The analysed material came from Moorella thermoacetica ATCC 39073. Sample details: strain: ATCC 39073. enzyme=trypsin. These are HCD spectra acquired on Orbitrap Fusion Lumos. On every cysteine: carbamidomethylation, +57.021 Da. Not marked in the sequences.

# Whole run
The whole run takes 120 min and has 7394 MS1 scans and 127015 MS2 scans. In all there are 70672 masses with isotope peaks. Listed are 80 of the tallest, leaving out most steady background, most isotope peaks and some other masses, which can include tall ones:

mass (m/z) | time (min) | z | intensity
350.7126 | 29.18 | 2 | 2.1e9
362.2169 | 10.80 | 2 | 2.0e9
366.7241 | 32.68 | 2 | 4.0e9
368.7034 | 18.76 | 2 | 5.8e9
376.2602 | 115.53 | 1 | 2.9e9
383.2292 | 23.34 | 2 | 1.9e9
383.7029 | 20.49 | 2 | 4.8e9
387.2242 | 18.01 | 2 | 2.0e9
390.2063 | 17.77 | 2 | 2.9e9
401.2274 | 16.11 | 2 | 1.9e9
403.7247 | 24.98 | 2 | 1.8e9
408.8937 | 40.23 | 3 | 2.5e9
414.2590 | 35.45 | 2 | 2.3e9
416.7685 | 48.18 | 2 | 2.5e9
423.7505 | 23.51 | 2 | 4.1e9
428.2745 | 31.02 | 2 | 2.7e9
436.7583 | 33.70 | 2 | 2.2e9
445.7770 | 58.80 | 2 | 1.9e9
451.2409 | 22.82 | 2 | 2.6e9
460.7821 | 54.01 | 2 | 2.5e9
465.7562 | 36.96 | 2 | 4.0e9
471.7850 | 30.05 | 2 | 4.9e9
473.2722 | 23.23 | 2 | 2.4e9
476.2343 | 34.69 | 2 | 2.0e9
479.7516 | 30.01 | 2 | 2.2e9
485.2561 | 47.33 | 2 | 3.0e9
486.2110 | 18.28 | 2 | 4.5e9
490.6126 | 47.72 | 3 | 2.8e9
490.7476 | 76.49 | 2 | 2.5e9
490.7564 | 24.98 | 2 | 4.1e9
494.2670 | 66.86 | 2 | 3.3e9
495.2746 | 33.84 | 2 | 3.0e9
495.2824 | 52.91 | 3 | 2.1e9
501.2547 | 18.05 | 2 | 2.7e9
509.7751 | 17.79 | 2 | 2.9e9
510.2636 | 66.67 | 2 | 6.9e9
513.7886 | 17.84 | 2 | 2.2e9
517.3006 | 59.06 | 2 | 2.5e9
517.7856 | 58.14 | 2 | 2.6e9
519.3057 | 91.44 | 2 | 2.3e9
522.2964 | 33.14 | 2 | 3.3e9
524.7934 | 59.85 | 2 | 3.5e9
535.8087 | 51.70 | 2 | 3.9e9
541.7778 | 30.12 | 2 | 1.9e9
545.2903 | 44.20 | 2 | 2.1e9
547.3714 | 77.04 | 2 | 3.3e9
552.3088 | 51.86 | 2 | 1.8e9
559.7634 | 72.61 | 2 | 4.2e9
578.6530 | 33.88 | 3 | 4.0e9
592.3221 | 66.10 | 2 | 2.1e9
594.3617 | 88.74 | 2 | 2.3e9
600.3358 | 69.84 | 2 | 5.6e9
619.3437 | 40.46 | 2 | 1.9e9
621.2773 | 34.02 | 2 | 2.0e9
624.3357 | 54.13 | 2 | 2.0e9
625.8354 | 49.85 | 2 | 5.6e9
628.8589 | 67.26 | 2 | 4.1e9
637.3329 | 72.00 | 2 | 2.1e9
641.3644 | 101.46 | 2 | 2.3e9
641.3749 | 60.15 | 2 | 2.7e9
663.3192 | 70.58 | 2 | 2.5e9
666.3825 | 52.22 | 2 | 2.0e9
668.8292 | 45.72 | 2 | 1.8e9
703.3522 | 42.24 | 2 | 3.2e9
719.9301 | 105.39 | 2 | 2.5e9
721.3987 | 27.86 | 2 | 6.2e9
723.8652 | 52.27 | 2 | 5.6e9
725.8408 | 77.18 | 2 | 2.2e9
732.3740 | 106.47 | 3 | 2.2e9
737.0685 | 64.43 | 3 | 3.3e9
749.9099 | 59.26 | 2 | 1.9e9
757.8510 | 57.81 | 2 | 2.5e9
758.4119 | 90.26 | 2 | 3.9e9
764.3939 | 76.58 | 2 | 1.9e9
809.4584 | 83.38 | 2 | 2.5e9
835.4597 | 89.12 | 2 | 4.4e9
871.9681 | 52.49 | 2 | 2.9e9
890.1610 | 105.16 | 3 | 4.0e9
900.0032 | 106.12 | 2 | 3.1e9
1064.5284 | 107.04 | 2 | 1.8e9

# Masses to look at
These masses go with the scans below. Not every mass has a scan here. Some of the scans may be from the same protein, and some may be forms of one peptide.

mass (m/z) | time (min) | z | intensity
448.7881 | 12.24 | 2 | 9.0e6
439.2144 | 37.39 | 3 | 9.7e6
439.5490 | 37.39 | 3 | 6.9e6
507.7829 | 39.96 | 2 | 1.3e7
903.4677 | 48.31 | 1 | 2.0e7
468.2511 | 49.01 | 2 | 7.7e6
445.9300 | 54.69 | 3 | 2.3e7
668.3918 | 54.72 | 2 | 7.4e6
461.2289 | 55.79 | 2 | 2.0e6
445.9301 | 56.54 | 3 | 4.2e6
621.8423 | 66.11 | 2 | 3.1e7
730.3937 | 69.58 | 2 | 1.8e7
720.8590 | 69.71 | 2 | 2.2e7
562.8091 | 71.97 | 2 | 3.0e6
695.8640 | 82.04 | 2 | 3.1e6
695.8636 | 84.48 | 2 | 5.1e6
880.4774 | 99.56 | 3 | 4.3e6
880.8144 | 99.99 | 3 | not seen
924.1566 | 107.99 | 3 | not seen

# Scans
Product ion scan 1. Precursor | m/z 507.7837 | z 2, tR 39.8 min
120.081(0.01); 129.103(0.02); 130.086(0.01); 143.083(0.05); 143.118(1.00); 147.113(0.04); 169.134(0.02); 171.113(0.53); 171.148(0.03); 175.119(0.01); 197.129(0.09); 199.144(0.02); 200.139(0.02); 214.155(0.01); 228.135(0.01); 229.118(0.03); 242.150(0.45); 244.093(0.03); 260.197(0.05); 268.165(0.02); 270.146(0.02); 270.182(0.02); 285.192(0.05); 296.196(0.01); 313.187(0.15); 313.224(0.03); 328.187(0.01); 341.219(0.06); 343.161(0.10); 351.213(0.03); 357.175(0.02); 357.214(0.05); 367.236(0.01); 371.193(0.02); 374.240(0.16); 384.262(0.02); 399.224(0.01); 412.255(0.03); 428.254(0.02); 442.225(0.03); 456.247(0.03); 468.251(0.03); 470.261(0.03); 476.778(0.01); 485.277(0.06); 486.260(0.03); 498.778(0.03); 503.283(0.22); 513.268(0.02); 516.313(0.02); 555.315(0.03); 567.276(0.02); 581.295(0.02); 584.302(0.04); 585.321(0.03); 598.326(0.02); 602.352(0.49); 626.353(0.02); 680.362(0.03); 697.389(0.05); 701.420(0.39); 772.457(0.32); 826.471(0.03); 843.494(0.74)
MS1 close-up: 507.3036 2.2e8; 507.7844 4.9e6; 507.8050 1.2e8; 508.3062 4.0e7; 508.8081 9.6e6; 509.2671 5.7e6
Annotated peaks:
- 175.119: y1 +R
- 516.313: y4 +LVE
- 242.150: b2 +QL
- 214.155: a2
- 498.778: precursor-H2O^2
Suggested sequence: QLGAELVER
Reliability: tentative
Other possibilities: LQAENQALK, speculative
Source protein: Thymidylate kinase (tmk, Q2RMF8), if the peptide is right
Probable second peptide in the scan: AVAAVVENLK, charge 2, m/z 507.30; its peaks: y1 147.113, b2 171.113, y2 260.197, b4 313.187, y3 374.240, b5 412.255, y4 503.283, y5 602.352, y6 701.420, y7 772.457, y8 843.494

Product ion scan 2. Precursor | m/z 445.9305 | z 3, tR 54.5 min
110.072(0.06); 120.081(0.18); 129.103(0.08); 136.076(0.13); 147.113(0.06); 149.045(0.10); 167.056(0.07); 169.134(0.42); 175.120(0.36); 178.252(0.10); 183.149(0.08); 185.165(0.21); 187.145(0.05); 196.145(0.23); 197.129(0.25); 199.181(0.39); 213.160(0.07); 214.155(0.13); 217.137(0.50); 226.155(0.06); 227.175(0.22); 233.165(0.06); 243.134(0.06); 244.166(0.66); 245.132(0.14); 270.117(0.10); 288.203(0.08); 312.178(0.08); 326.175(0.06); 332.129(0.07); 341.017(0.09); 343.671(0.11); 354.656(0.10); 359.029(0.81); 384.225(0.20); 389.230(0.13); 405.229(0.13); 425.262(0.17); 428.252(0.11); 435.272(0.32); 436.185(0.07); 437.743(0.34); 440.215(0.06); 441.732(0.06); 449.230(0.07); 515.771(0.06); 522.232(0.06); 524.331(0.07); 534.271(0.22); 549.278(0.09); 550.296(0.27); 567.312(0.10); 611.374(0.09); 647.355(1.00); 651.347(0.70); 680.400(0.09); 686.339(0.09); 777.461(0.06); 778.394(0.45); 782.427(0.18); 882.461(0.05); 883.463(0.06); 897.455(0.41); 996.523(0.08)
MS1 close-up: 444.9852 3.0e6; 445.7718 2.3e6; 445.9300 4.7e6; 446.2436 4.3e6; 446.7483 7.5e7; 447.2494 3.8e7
Annotated peaks:
- 175.120: y1 +R
- 312.178: y2 +H
- 425.262: y3 +I
- 524.331: y4 +V
- 782.427: y7 +GNS
- 897.455: y8 +D
- 449.230: y8^2
- 996.523: y9 +V
- 227.175: b2 +LL
- 611.374: b6
- 199.181: a2
- 110.072: immonium H
Suggested sequence: LLLVDGNSVIHR
Reliability: firm
Other possibilities: -
Source protein: DNA polymerase I (polA, Q2RHE8)
Probable second peptide in the scan: IMLEVMR, charge 2, m/z 446.24; its peaks: b2 245.132, y3 405.229, y4 534.271, y5 647.355, y6 778.394

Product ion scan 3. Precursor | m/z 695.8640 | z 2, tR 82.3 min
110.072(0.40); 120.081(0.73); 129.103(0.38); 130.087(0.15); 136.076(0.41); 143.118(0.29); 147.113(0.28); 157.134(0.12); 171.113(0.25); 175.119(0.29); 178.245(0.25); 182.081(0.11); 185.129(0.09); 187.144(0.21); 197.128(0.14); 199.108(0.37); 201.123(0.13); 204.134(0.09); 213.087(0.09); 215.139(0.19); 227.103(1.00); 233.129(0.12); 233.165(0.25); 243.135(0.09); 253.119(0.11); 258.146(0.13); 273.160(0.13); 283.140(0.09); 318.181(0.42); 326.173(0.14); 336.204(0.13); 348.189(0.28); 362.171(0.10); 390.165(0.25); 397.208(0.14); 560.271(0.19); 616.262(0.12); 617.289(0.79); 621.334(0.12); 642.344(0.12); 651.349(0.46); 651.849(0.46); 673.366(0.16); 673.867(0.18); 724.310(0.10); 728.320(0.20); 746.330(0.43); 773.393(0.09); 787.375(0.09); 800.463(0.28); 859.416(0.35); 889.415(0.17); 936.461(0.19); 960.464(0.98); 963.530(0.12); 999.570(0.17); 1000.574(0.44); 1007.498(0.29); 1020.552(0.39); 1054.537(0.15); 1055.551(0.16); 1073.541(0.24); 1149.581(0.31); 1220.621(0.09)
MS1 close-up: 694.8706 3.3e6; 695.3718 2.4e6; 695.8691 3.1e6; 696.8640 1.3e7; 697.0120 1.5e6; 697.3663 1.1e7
Annotated peaks:
- 147.113: y1 +K
- 204.134: y2 +G
- 348.189: y4 +GS
- 560.271: y6 +PD
- 617.289: y7 +G
- 746.330: y8 +E
- 859.416: y9 +L
- 960.464: y10 +T
- 1073.541: y11 +I
- 1220.621: y12 +F
- 171.113: b2 +GL
- 318.181: b3 +F
- 129.103: y1-H2O
- 130.087: y1-NH3
- 728.320: y8-H2O
- 143.118: a2
- 397.208: int(LEGP)
- 120.081: immonium F
Suggested sequence: GLFITLEGPDGSGK
Reliability: firm
Other possibilities: -
Source protein: Thymidylate kinase (tmk, Q2RMF8)

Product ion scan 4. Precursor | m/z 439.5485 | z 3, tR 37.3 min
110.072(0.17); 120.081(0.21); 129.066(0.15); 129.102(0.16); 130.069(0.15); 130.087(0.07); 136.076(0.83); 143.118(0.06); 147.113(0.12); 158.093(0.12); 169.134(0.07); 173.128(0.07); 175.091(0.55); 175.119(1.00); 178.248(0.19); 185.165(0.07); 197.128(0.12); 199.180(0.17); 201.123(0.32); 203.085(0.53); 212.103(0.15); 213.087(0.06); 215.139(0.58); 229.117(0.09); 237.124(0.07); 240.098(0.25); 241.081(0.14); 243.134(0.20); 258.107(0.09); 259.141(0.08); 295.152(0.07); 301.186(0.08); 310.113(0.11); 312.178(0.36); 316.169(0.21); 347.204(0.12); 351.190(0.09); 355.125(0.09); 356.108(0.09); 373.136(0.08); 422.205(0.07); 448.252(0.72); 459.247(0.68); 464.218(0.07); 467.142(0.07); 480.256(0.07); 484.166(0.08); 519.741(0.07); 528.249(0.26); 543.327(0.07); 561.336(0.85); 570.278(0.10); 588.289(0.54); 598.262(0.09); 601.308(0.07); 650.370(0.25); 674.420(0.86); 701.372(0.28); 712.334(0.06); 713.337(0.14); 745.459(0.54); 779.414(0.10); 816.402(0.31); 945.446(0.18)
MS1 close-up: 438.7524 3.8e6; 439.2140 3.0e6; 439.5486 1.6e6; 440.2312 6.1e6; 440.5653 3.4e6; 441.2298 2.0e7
Annotated peaks:
- 175.119: y1 +R
- 312.178: y2 +H
- 459.247: y3 +F
- 588.289: y4 +E
- 701.372: y5 +L
- 351.190: y5^2
- 816.402: y6 +D
- 945.446: y7 +E
- 243.134: b2 +LE
- 158.093: y1-NH3
- 295.152: y2-NH3
- 570.278: y4-H2O
- 464.218: y7-H2O^2
- 528.249: y8-H2O^2
- 215.139: a2
- 355.125: int(QED-H2O)
- 373.136: int(QED)
- 110.072: immonium H
- 120.081: immonium F
Suggested sequence: LEQEDLEFHR isolated at M+1
Reliability: firm
Other possibilities: -
Source protein: Thymidylate kinase (tmk, Q2RMF8)

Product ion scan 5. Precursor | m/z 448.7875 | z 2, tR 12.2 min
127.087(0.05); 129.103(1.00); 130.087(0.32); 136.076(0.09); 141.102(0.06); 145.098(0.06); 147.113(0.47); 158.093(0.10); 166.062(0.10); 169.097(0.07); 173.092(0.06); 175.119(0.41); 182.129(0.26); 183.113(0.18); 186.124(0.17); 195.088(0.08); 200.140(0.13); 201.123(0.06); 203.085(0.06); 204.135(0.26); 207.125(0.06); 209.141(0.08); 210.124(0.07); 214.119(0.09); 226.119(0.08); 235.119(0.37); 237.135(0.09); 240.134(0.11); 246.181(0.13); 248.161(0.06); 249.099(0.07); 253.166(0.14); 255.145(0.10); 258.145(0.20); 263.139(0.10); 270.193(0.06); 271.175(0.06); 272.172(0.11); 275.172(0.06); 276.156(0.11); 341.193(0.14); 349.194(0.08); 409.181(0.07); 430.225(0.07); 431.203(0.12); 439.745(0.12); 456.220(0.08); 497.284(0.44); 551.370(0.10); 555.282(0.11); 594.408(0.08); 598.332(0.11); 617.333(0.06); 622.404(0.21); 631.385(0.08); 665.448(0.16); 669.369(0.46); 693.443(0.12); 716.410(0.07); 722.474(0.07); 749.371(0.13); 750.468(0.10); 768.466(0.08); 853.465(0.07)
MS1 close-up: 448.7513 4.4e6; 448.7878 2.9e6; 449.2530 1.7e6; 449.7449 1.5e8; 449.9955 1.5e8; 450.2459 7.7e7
Annotated peaks:
- 147.113: y1 +K
- 204.135: y2 +G
- 275.172: y3 +A
- 270.193: b2 +IR
- 551.370: b5 +PAL
- 622.404: b6 +A
- 693.443: b7 +A
- 750.468: b8 +G
- 129.103: y1-H2O
- 130.087: y1-NH3
- 186.124: y2-H2O
- 258.145: y3-NH3
- 253.166: b2-NH3
- 594.408: a6
- 665.448: a7
- 722.474: a8
Suggested sequence: IRPALAAGK
Reliability: firm
Other possibilities: -
Source protein: Thymidylate kinase (tmk, Q2RMF8)

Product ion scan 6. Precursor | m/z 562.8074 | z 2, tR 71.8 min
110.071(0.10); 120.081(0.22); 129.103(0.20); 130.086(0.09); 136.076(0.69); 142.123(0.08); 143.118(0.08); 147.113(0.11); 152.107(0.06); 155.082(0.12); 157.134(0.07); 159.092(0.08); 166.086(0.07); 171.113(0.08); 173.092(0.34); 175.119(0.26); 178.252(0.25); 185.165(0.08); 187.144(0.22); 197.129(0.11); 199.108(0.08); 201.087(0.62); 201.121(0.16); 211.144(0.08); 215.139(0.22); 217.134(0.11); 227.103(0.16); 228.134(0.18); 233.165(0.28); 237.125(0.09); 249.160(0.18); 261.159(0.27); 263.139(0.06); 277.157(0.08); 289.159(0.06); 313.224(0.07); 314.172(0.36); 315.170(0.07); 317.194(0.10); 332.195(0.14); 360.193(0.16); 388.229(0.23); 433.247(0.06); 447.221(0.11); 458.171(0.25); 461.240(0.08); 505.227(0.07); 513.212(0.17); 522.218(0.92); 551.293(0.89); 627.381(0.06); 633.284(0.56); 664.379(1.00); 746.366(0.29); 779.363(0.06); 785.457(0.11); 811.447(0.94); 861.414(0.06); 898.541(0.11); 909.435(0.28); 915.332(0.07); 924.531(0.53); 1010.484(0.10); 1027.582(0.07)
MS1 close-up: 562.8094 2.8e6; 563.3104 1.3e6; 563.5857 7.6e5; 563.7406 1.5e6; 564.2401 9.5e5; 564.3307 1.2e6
Annotated peaks:
- 175.119: y1 +R
- 317.194: y3 +AA
- 388.229: y4 +A
- 551.293: y5 +Y
- 664.379: y6 +L
- 811.447: y7 +F
- 924.531: y8 +L
- 201.087: b2 +AE
- 314.172: b3 +L
- 461.240: b4 +F
- 173.092: a2
- 433.247: a4
- 233.165: int(LF-CO)
- 249.160: int(LY-CO)
- 261.159: int(LF)
- 277.157: int(LY)
- 120.081: immonium F
- 136.076: immonium Y
Suggested sequence: AELFLYAAAR
Reliability: firm
Other possibilities: -
Source protein: Thymidylate kinase (tmk, Q2RMF8)

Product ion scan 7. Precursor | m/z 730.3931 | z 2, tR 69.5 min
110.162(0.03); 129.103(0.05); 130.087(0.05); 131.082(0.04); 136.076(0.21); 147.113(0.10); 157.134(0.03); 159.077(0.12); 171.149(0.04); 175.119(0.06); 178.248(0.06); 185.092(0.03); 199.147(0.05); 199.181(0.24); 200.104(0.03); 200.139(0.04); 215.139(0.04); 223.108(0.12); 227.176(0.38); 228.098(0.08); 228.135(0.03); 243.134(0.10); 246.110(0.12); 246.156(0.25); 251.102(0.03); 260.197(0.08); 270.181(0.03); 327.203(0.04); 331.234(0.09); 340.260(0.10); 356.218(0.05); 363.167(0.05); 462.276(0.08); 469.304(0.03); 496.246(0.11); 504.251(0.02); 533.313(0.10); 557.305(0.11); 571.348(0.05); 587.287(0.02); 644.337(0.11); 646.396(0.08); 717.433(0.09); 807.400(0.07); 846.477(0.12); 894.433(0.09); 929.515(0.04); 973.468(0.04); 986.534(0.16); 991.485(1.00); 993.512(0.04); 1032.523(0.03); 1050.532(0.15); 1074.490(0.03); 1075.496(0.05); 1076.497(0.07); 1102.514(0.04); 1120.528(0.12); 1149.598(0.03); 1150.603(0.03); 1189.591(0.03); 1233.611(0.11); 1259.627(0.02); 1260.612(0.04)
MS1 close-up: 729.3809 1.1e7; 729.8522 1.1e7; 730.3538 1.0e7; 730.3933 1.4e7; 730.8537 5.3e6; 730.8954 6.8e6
Annotated peaks:
- 175.119: y1 +R
- 246.156: y2 +A
- 557.305: y5 +PVD
- 644.337: y6 +S
- 807.400: y7 +Y
- 894.433: y8 +S
- 991.485: y9 +P
- 496.246: y9^2
- 1120.528: y10 +E
- 1233.611: y11 +L
- 227.176: b2 +LL
- 340.260: b3 +L
- 469.304: b4 +E
- 973.468: y9-H2O
- 1102.514: y10-H2O
- 199.181: a2
- 185.092: int(PS)
- 215.139: int(LE-CO)
- 223.108: int(SY-CO)
- 243.134: int(LE)
- 251.102: int(SY)
- 356.218: int(LLE)
- 136.076: immonium Y
Suggested sequence: LLLEPSYSPVDAR
Reliability: firm
Other possibilities: -
Source protein: Thymidylate kinase (tmk, Q2RMF8)
Probable second peptide in the scan: TGSYGM[Oxidation]EALAMAIK, charge 2, m/z 729.85; its peaks: y1 147.113, b2 159.077, b3 246.110, y2 260.197, y3 331.234, y4 462.276, y5 533.313, y6 646.396, y7 717.433, y8 846.477, y9 993.512, y10 1050.532

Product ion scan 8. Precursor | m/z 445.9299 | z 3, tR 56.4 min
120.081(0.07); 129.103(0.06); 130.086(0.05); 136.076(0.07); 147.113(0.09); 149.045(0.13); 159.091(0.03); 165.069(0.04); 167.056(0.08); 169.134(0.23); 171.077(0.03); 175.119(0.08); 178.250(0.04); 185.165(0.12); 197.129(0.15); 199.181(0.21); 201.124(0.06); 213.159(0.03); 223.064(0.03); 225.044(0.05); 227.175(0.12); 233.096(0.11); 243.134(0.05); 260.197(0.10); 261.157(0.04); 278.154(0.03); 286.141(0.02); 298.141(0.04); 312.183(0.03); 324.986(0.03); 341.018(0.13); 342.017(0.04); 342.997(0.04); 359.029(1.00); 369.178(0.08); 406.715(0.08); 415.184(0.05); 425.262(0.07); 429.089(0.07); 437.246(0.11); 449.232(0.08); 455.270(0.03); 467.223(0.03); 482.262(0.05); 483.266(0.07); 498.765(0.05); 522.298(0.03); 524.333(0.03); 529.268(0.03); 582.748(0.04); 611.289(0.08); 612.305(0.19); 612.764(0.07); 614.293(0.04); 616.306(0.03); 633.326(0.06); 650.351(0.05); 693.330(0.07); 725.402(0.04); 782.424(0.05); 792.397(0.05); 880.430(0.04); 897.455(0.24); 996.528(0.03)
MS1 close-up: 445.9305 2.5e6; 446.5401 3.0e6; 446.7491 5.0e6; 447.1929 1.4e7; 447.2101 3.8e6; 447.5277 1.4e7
Same precursor as scan 2, but 2 min later. The peaks in common include that scan's y1, y2, y3, y4, y7, y8, y8^2 and y9.
Annotated peaks:
- 175.119: y1 +R
- 312.183: y2 +H
- 425.262: y3 +I
- 524.333: y4 +V
- 725.402: y6 +NS
- 782.424: y7 +G
- 897.455: y8 +D
- 449.232: y8^2
- 996.528: y9 +V
- 498.765: y9^2
- 227.175: b2 +LL
- 880.430: y8-NH3
- 199.181: a2
Suggested sequence: LLLVDGNSVIHR
Reliability: firm
Other possibilities: -
Source protein: DNA polymerase I (polA, Q2RHE8)

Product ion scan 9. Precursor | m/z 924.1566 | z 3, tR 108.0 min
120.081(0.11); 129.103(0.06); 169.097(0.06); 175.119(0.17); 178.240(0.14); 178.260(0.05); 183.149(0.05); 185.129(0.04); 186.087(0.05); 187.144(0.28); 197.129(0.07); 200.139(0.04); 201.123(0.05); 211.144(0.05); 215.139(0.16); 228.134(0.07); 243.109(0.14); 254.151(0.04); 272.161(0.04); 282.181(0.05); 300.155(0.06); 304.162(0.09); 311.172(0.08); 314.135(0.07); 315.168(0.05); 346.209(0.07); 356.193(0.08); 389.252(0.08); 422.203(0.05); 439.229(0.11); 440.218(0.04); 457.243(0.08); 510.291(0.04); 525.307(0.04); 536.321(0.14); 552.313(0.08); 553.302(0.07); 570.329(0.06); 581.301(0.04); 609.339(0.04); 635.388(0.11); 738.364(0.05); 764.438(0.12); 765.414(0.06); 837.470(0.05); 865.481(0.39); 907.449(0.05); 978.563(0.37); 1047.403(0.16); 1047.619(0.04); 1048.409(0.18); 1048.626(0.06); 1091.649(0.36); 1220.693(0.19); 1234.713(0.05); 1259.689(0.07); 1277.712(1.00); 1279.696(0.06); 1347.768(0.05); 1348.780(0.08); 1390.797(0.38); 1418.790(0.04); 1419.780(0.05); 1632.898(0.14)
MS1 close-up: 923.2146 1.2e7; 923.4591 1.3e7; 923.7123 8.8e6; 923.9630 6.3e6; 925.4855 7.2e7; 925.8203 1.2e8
Annotated peaks: no ion series assigned
Suggested sequence: unknown
A peptide near this m/z would explain some peaks: TLGGQLGELLTEVFTLR, charge 2, m/z 924.02; its peaks: y1 175.119, b2 215.139, b3 272.161, y3 389.252, b5 457.243, y4 536.321, y5 635.388, y7 865.481, y8 978.563, y9 1091.649, y10 1220.693, y11 1277.712, y12 1390.797, y15 1632.898

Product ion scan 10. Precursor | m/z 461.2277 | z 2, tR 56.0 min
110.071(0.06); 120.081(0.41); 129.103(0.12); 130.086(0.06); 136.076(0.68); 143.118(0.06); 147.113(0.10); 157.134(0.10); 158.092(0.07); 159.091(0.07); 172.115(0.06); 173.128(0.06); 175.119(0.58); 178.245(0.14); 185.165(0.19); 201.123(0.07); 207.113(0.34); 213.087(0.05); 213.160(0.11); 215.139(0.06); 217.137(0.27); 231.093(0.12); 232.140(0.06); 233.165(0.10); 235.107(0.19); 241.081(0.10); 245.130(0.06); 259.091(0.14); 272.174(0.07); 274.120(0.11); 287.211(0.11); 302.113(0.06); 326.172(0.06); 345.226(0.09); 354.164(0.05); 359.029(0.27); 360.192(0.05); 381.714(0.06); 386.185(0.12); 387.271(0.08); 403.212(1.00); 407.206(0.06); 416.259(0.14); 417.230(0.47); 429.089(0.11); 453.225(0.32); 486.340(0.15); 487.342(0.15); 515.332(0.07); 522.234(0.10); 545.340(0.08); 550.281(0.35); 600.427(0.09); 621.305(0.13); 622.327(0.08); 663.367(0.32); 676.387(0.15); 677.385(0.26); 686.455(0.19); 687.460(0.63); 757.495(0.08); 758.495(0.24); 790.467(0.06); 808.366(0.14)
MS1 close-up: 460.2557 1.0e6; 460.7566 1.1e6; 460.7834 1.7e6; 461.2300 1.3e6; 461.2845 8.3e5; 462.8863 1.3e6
Annotated peaks:
- 175.119: y1 +R
- 403.212: y3 +PM
- 550.281: y4 +F
- 663.367: y5 +L
- 259.091: b2 +EE
- 158.092: y1-NH3
- 386.185: y3-NH3
- 241.081: b2-H2O
- 354.164: b3-H2O
- 120.081: immonium F
Suggested sequence: EELFPMR
Reliability: fair
Other possibilities: -
Source protein: ABC transporter related protein (Moth_0929, Q2RJZ3), if the peptide is right
Probable second peptide in the scan: YASLVVLR, charge 2, m/z 460.78; its peaks: b2 235.107, y3 387.271, y4 486.340, y6 686.455, y7 757.495

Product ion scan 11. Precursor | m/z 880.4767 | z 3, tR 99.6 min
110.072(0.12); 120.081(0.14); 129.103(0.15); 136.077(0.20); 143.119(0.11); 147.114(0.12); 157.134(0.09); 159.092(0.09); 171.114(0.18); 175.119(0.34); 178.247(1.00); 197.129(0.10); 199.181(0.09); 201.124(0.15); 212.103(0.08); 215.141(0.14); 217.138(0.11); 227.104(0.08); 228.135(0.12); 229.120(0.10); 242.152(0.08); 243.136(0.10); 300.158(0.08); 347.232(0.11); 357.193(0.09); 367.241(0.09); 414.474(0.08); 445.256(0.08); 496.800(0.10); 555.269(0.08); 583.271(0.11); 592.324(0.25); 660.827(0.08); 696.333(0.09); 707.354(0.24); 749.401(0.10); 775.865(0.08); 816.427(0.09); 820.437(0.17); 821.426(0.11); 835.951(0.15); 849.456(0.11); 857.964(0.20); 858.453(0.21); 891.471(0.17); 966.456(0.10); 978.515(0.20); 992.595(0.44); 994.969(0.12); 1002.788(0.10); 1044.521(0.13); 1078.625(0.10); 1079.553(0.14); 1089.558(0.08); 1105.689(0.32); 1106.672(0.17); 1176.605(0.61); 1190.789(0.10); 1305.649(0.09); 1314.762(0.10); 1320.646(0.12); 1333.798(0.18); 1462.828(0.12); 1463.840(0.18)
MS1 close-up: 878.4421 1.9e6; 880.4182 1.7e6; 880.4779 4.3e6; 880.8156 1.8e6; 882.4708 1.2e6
Annotated peaks:
- 175.119: y1 +R
- 445.256: y4 +AAQ
- 592.324: y5 +F
- 707.354: y6 +D
- 820.437: y7 +L
- 891.471: y8 +A
- 978.515: y9 +S
- 1079.553: y10 +T
- 1176.605: y11 +P
- 1305.649: y12 +E
- 992.595: b9
- 496.800: b9^2
- 1105.689: b10 +I
- 1333.798: b12 +LD
- 1462.828: b13 +E
- 357.193: y3-NH3
- 157.134: a2
- 300.158: int(ALD)
- 120.081: immonium F
- 1463.840: b13 M+1
Suggested sequence: ALVNRPEVLILDEPTSALDFAAQR isolated at M+1
Reliability: firm
Other possibilities: -
Source protein: ABC transporter related protein (Moth_0929, Q2RJZ3)

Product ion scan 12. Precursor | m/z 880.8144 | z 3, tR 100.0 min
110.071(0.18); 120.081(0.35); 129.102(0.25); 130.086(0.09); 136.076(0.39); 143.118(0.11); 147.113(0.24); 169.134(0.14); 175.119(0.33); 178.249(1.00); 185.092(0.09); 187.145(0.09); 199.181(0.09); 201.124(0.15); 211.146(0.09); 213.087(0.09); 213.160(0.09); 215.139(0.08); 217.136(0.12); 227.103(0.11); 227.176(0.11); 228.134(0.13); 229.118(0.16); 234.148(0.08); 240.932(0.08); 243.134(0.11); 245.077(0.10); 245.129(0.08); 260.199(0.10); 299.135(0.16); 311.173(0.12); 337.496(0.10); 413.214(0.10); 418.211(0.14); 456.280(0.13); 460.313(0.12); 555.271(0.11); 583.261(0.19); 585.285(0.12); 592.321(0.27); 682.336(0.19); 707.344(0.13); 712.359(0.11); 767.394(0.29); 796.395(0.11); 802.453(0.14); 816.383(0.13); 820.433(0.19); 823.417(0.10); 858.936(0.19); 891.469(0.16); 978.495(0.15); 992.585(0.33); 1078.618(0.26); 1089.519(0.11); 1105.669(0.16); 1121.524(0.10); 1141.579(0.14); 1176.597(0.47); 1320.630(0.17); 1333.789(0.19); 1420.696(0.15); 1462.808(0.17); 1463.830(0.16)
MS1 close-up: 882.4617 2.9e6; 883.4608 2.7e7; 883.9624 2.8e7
Annotated peaks:
- 175.119: y1 +R
- 592.321: y5
- 707.344: y6 +D
- 820.433: y7 +L
- 891.469: y8 +A
- 978.495: y9 +S
- 1176.597: y11 +PT
- 1420.696: y13 +DE
- 767.394: y14^2 +L
- 992.585: b9
- 1105.669: b10 +I
- 1333.789: b12 +LD
- 1462.808: b13 +E
- 418.211: int(FAAQ)
- 585.285: int(PTSALD)
- 120.081: immonium F
Suggested sequence: ALVNRPEVLILDEPTSALDFAAQR isolated at M+2
Reliability: good
Other possibilities: -
Source protein: ABC transporter related protein (Moth_0929, Q2RJZ3)

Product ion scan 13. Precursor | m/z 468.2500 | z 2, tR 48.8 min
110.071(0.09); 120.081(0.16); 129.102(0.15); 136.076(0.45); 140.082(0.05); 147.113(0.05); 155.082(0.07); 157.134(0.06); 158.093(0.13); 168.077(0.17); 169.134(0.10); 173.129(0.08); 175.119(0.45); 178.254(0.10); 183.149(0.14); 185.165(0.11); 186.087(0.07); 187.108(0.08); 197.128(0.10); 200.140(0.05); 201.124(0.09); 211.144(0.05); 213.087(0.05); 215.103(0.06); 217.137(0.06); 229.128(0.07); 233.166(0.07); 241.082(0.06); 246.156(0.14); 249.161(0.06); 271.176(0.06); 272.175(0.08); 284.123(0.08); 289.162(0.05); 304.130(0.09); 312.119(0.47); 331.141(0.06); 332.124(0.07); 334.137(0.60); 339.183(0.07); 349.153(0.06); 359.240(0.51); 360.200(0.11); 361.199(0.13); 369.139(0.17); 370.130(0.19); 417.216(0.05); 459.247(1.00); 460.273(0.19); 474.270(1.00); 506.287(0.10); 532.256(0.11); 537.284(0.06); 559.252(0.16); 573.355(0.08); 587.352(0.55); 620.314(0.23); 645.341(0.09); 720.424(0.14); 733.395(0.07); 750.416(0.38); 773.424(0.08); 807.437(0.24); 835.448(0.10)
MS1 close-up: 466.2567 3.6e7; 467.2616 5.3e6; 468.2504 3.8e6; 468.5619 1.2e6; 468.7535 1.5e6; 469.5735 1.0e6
Annotated peaks:
- 175.119: y1 +R
- 246.156: y2 +A
- 359.240: y3 +L
- 474.270: y4 +D
- 587.352: y5 +L
- 750.416: y6 +Y
- 807.437: y7 +G
- 186.087: b2 +QG
- 349.153: b3 +Y
- 229.128: y2-NH3
- 733.395: y6-NH3
- 168.077: b2-H2O
- 331.141: b3-H2O
- 332.124: b3-NH3
- 559.252: b5-H2O
- 158.093: a2
- 459.247: precursor-H2O^2
- 136.076: immonium Y
Suggested sequence: QGYLDLAR
Reliability: firm
Other possibilities: -
Source protein: Thymidylate kinase (tmk, Q2RMF8)

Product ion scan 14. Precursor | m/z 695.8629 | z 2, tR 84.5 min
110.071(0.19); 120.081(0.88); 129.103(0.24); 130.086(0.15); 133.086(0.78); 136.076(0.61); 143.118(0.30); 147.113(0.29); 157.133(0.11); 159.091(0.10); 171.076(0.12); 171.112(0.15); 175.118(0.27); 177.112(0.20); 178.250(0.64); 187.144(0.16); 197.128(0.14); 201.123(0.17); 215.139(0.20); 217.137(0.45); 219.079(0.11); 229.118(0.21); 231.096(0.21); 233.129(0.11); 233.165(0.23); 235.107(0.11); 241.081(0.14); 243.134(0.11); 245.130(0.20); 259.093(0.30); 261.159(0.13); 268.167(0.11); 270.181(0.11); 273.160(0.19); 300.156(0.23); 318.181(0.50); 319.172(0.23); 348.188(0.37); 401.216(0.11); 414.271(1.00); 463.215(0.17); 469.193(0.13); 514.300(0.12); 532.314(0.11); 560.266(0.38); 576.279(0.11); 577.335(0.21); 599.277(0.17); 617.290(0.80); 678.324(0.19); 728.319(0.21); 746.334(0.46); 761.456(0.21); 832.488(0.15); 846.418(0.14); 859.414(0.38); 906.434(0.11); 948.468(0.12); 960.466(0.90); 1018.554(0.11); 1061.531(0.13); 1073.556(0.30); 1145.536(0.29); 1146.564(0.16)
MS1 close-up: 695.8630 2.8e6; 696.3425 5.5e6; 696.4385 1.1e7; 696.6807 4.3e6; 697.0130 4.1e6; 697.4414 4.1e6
The same precursor as scan 3, but 2 min later. Recurring here: scan 3's y1, y4, y6, y7, y8, y9, y10 and y11.
Annotated peaks:
- 147.113: y1 +K
- 348.188: y4 +GSG
- 463.215: y5 +D
- 560.266: y6 +P
- 617.290: y7 +G
- 746.334: y8 +E
- 859.414: y9 +L
- 960.466: y10 +T
- 1073.556: y11 +I
- 171.112: b2 +GL
- 318.181: b3 +F
- 532.314: b5 +IT
- 129.103: y1-H2O
- 130.086: y1-NH3
- 273.160: y3-H2O
- 599.277: y7-H2O
- 728.319: y8-H2O
- 514.300: b5-H2O
- 143.118: a2
- 187.144: int(IT-CO)
- 197.128: int(IT-H2O)
- 215.139: int(IT)
- 233.165: int(LF-CO)
- 243.134: int(LE)
- 261.159: int(LF)
- 300.156: int(LEG)
- 120.081: immonium F
Suggested sequence: GLFITLEGPDGSGK
Reliability: firm
Other possibilities: -
Source protein: Thymidylate kinase (tmk, Q2RMF8)

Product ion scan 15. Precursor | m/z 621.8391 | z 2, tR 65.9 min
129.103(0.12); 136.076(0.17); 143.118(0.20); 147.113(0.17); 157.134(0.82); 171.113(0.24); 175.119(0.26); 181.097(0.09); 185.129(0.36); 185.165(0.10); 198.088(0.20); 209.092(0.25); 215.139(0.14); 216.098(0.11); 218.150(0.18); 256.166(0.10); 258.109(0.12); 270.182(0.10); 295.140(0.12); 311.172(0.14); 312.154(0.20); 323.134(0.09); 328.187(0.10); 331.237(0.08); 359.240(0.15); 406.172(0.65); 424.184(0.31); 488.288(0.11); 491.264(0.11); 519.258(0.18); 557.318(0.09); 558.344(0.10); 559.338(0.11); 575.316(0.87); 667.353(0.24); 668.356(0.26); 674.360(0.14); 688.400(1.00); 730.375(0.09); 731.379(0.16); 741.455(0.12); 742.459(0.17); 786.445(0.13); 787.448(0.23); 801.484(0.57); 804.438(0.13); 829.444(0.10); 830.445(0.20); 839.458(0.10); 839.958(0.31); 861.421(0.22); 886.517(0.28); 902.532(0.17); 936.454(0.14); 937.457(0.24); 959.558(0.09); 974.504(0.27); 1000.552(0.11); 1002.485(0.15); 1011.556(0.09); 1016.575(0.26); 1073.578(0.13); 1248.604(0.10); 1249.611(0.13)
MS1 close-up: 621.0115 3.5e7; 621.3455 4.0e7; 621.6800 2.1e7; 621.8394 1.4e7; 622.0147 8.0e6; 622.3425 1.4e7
Annotated peaks:
- 175.119: y1 +R
- 359.240: y3 +AI
- 488.288: y4 +E
- 575.316: y5 +S
- 688.400: y6 +L
- 801.484: y7 +L
- 902.532: y8 +T
- 959.558: y9 +G
- 1016.575: y10 +G
- 557.318: y11^2 +P
- 668.356: b7
- 209.092: b2-H2O
- 323.134: b4-H2O
- 424.184: b5-H2O
- 937.457: b10-H2O
- 198.088: int(GGT-H2O)
- 216.098: int(GGT)
Suggested sequence: EPGGTLLSEAIR
Reliability: firm
Other possibilities: -
Source protein: Thymidylate kinase (tmk, Q2RMF8)

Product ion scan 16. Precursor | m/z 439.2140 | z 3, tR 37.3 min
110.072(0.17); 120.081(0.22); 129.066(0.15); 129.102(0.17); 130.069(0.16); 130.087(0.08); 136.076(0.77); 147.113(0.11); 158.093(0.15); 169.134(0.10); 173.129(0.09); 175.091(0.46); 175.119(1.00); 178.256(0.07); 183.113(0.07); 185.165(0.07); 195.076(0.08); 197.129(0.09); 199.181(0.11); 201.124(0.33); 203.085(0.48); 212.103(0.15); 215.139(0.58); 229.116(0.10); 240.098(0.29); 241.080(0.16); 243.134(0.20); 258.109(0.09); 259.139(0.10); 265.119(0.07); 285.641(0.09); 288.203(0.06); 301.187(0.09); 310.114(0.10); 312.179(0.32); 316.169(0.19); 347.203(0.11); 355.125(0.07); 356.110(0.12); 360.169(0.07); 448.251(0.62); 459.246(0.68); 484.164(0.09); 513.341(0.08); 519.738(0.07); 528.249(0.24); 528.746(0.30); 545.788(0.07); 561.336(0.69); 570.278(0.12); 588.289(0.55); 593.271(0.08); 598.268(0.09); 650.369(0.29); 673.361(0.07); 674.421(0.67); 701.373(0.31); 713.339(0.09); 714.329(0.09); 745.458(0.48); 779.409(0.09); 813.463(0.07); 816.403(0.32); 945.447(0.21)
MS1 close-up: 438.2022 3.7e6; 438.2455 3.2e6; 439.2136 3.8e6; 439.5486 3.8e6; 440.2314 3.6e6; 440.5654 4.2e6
Annotated peaks:
- 175.119: y1 +R
- 312.179: y2 +H
- 459.246: y3 +F
- 588.289: y4 +E
- 701.373: y5 +L
- 816.403: y6 +D
- 945.447: y7 +E
- 243.134: b2 +LE
- 158.093: y1-NH3
- 570.278: y4-H2O
- 285.641: y4-H2O^2
- 528.249: y8-H2O^2
- 528.746: y8-NH3^2
- 215.139: a2
- 110.072: immonium H
- 120.081: immonium F
Suggested sequence: LEQEDLEFHR
Reliability: firm
Other possibilities: -
Source protein: Thymidylate kinase (tmk, Q2RMF8)

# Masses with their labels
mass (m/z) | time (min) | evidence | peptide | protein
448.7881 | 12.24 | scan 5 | IRPALAAGK | tmk
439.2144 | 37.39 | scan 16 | LEQEDLEFHR | tmk
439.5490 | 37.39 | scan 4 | LEQEDLEFHR isolated at M+1 | tmk
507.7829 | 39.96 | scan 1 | QLGAELVER (only a guess) | tmk, if the peptide is right
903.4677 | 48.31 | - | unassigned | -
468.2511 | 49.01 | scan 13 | QGYLDLAR | tmk
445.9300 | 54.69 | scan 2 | LLLVDGNSVIHR | polA
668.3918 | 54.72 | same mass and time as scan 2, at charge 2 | LLLVDGNSVIHR | polA
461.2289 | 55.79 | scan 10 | EELFPMR (uncertain) | ABC transporter related protein (Q2RJZ3), if the peptide is right
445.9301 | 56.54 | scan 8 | LLLVDGNSVIHR | polA
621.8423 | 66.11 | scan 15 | EPGGTLLSEAIR | tmk
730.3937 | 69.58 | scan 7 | LLLEPSYSPVDAR | tmk
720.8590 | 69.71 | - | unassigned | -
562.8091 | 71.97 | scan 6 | AELFLYAAAR | tmk
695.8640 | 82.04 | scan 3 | GLFITLEGPDGSGK | tmk
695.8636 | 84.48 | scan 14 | GLFITLEGPDGSGK | tmk
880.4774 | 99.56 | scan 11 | ALVNRPEVLILDEPTSALDFAAQR isolated at M+1 | ABC transporter related protein (Q2RJZ3)
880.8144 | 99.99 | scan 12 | ALVNRPEVLILDEPTSALDFAAQR isolated at M+2 | ABC transporter related protein (Q2RJZ3)
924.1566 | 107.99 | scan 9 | unassigned | -

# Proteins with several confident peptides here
- Scans 3, 4, 5, 6, 7, 13, 14, 15 and 16: 7 peptides of Thymidylate kinase (tmk, Q2RMF8). These scans cover residues 4-17, 40-51, 53-75, 83-91, 154-163 and 167-174 of its 207 residues. Scan 1 may belong here too.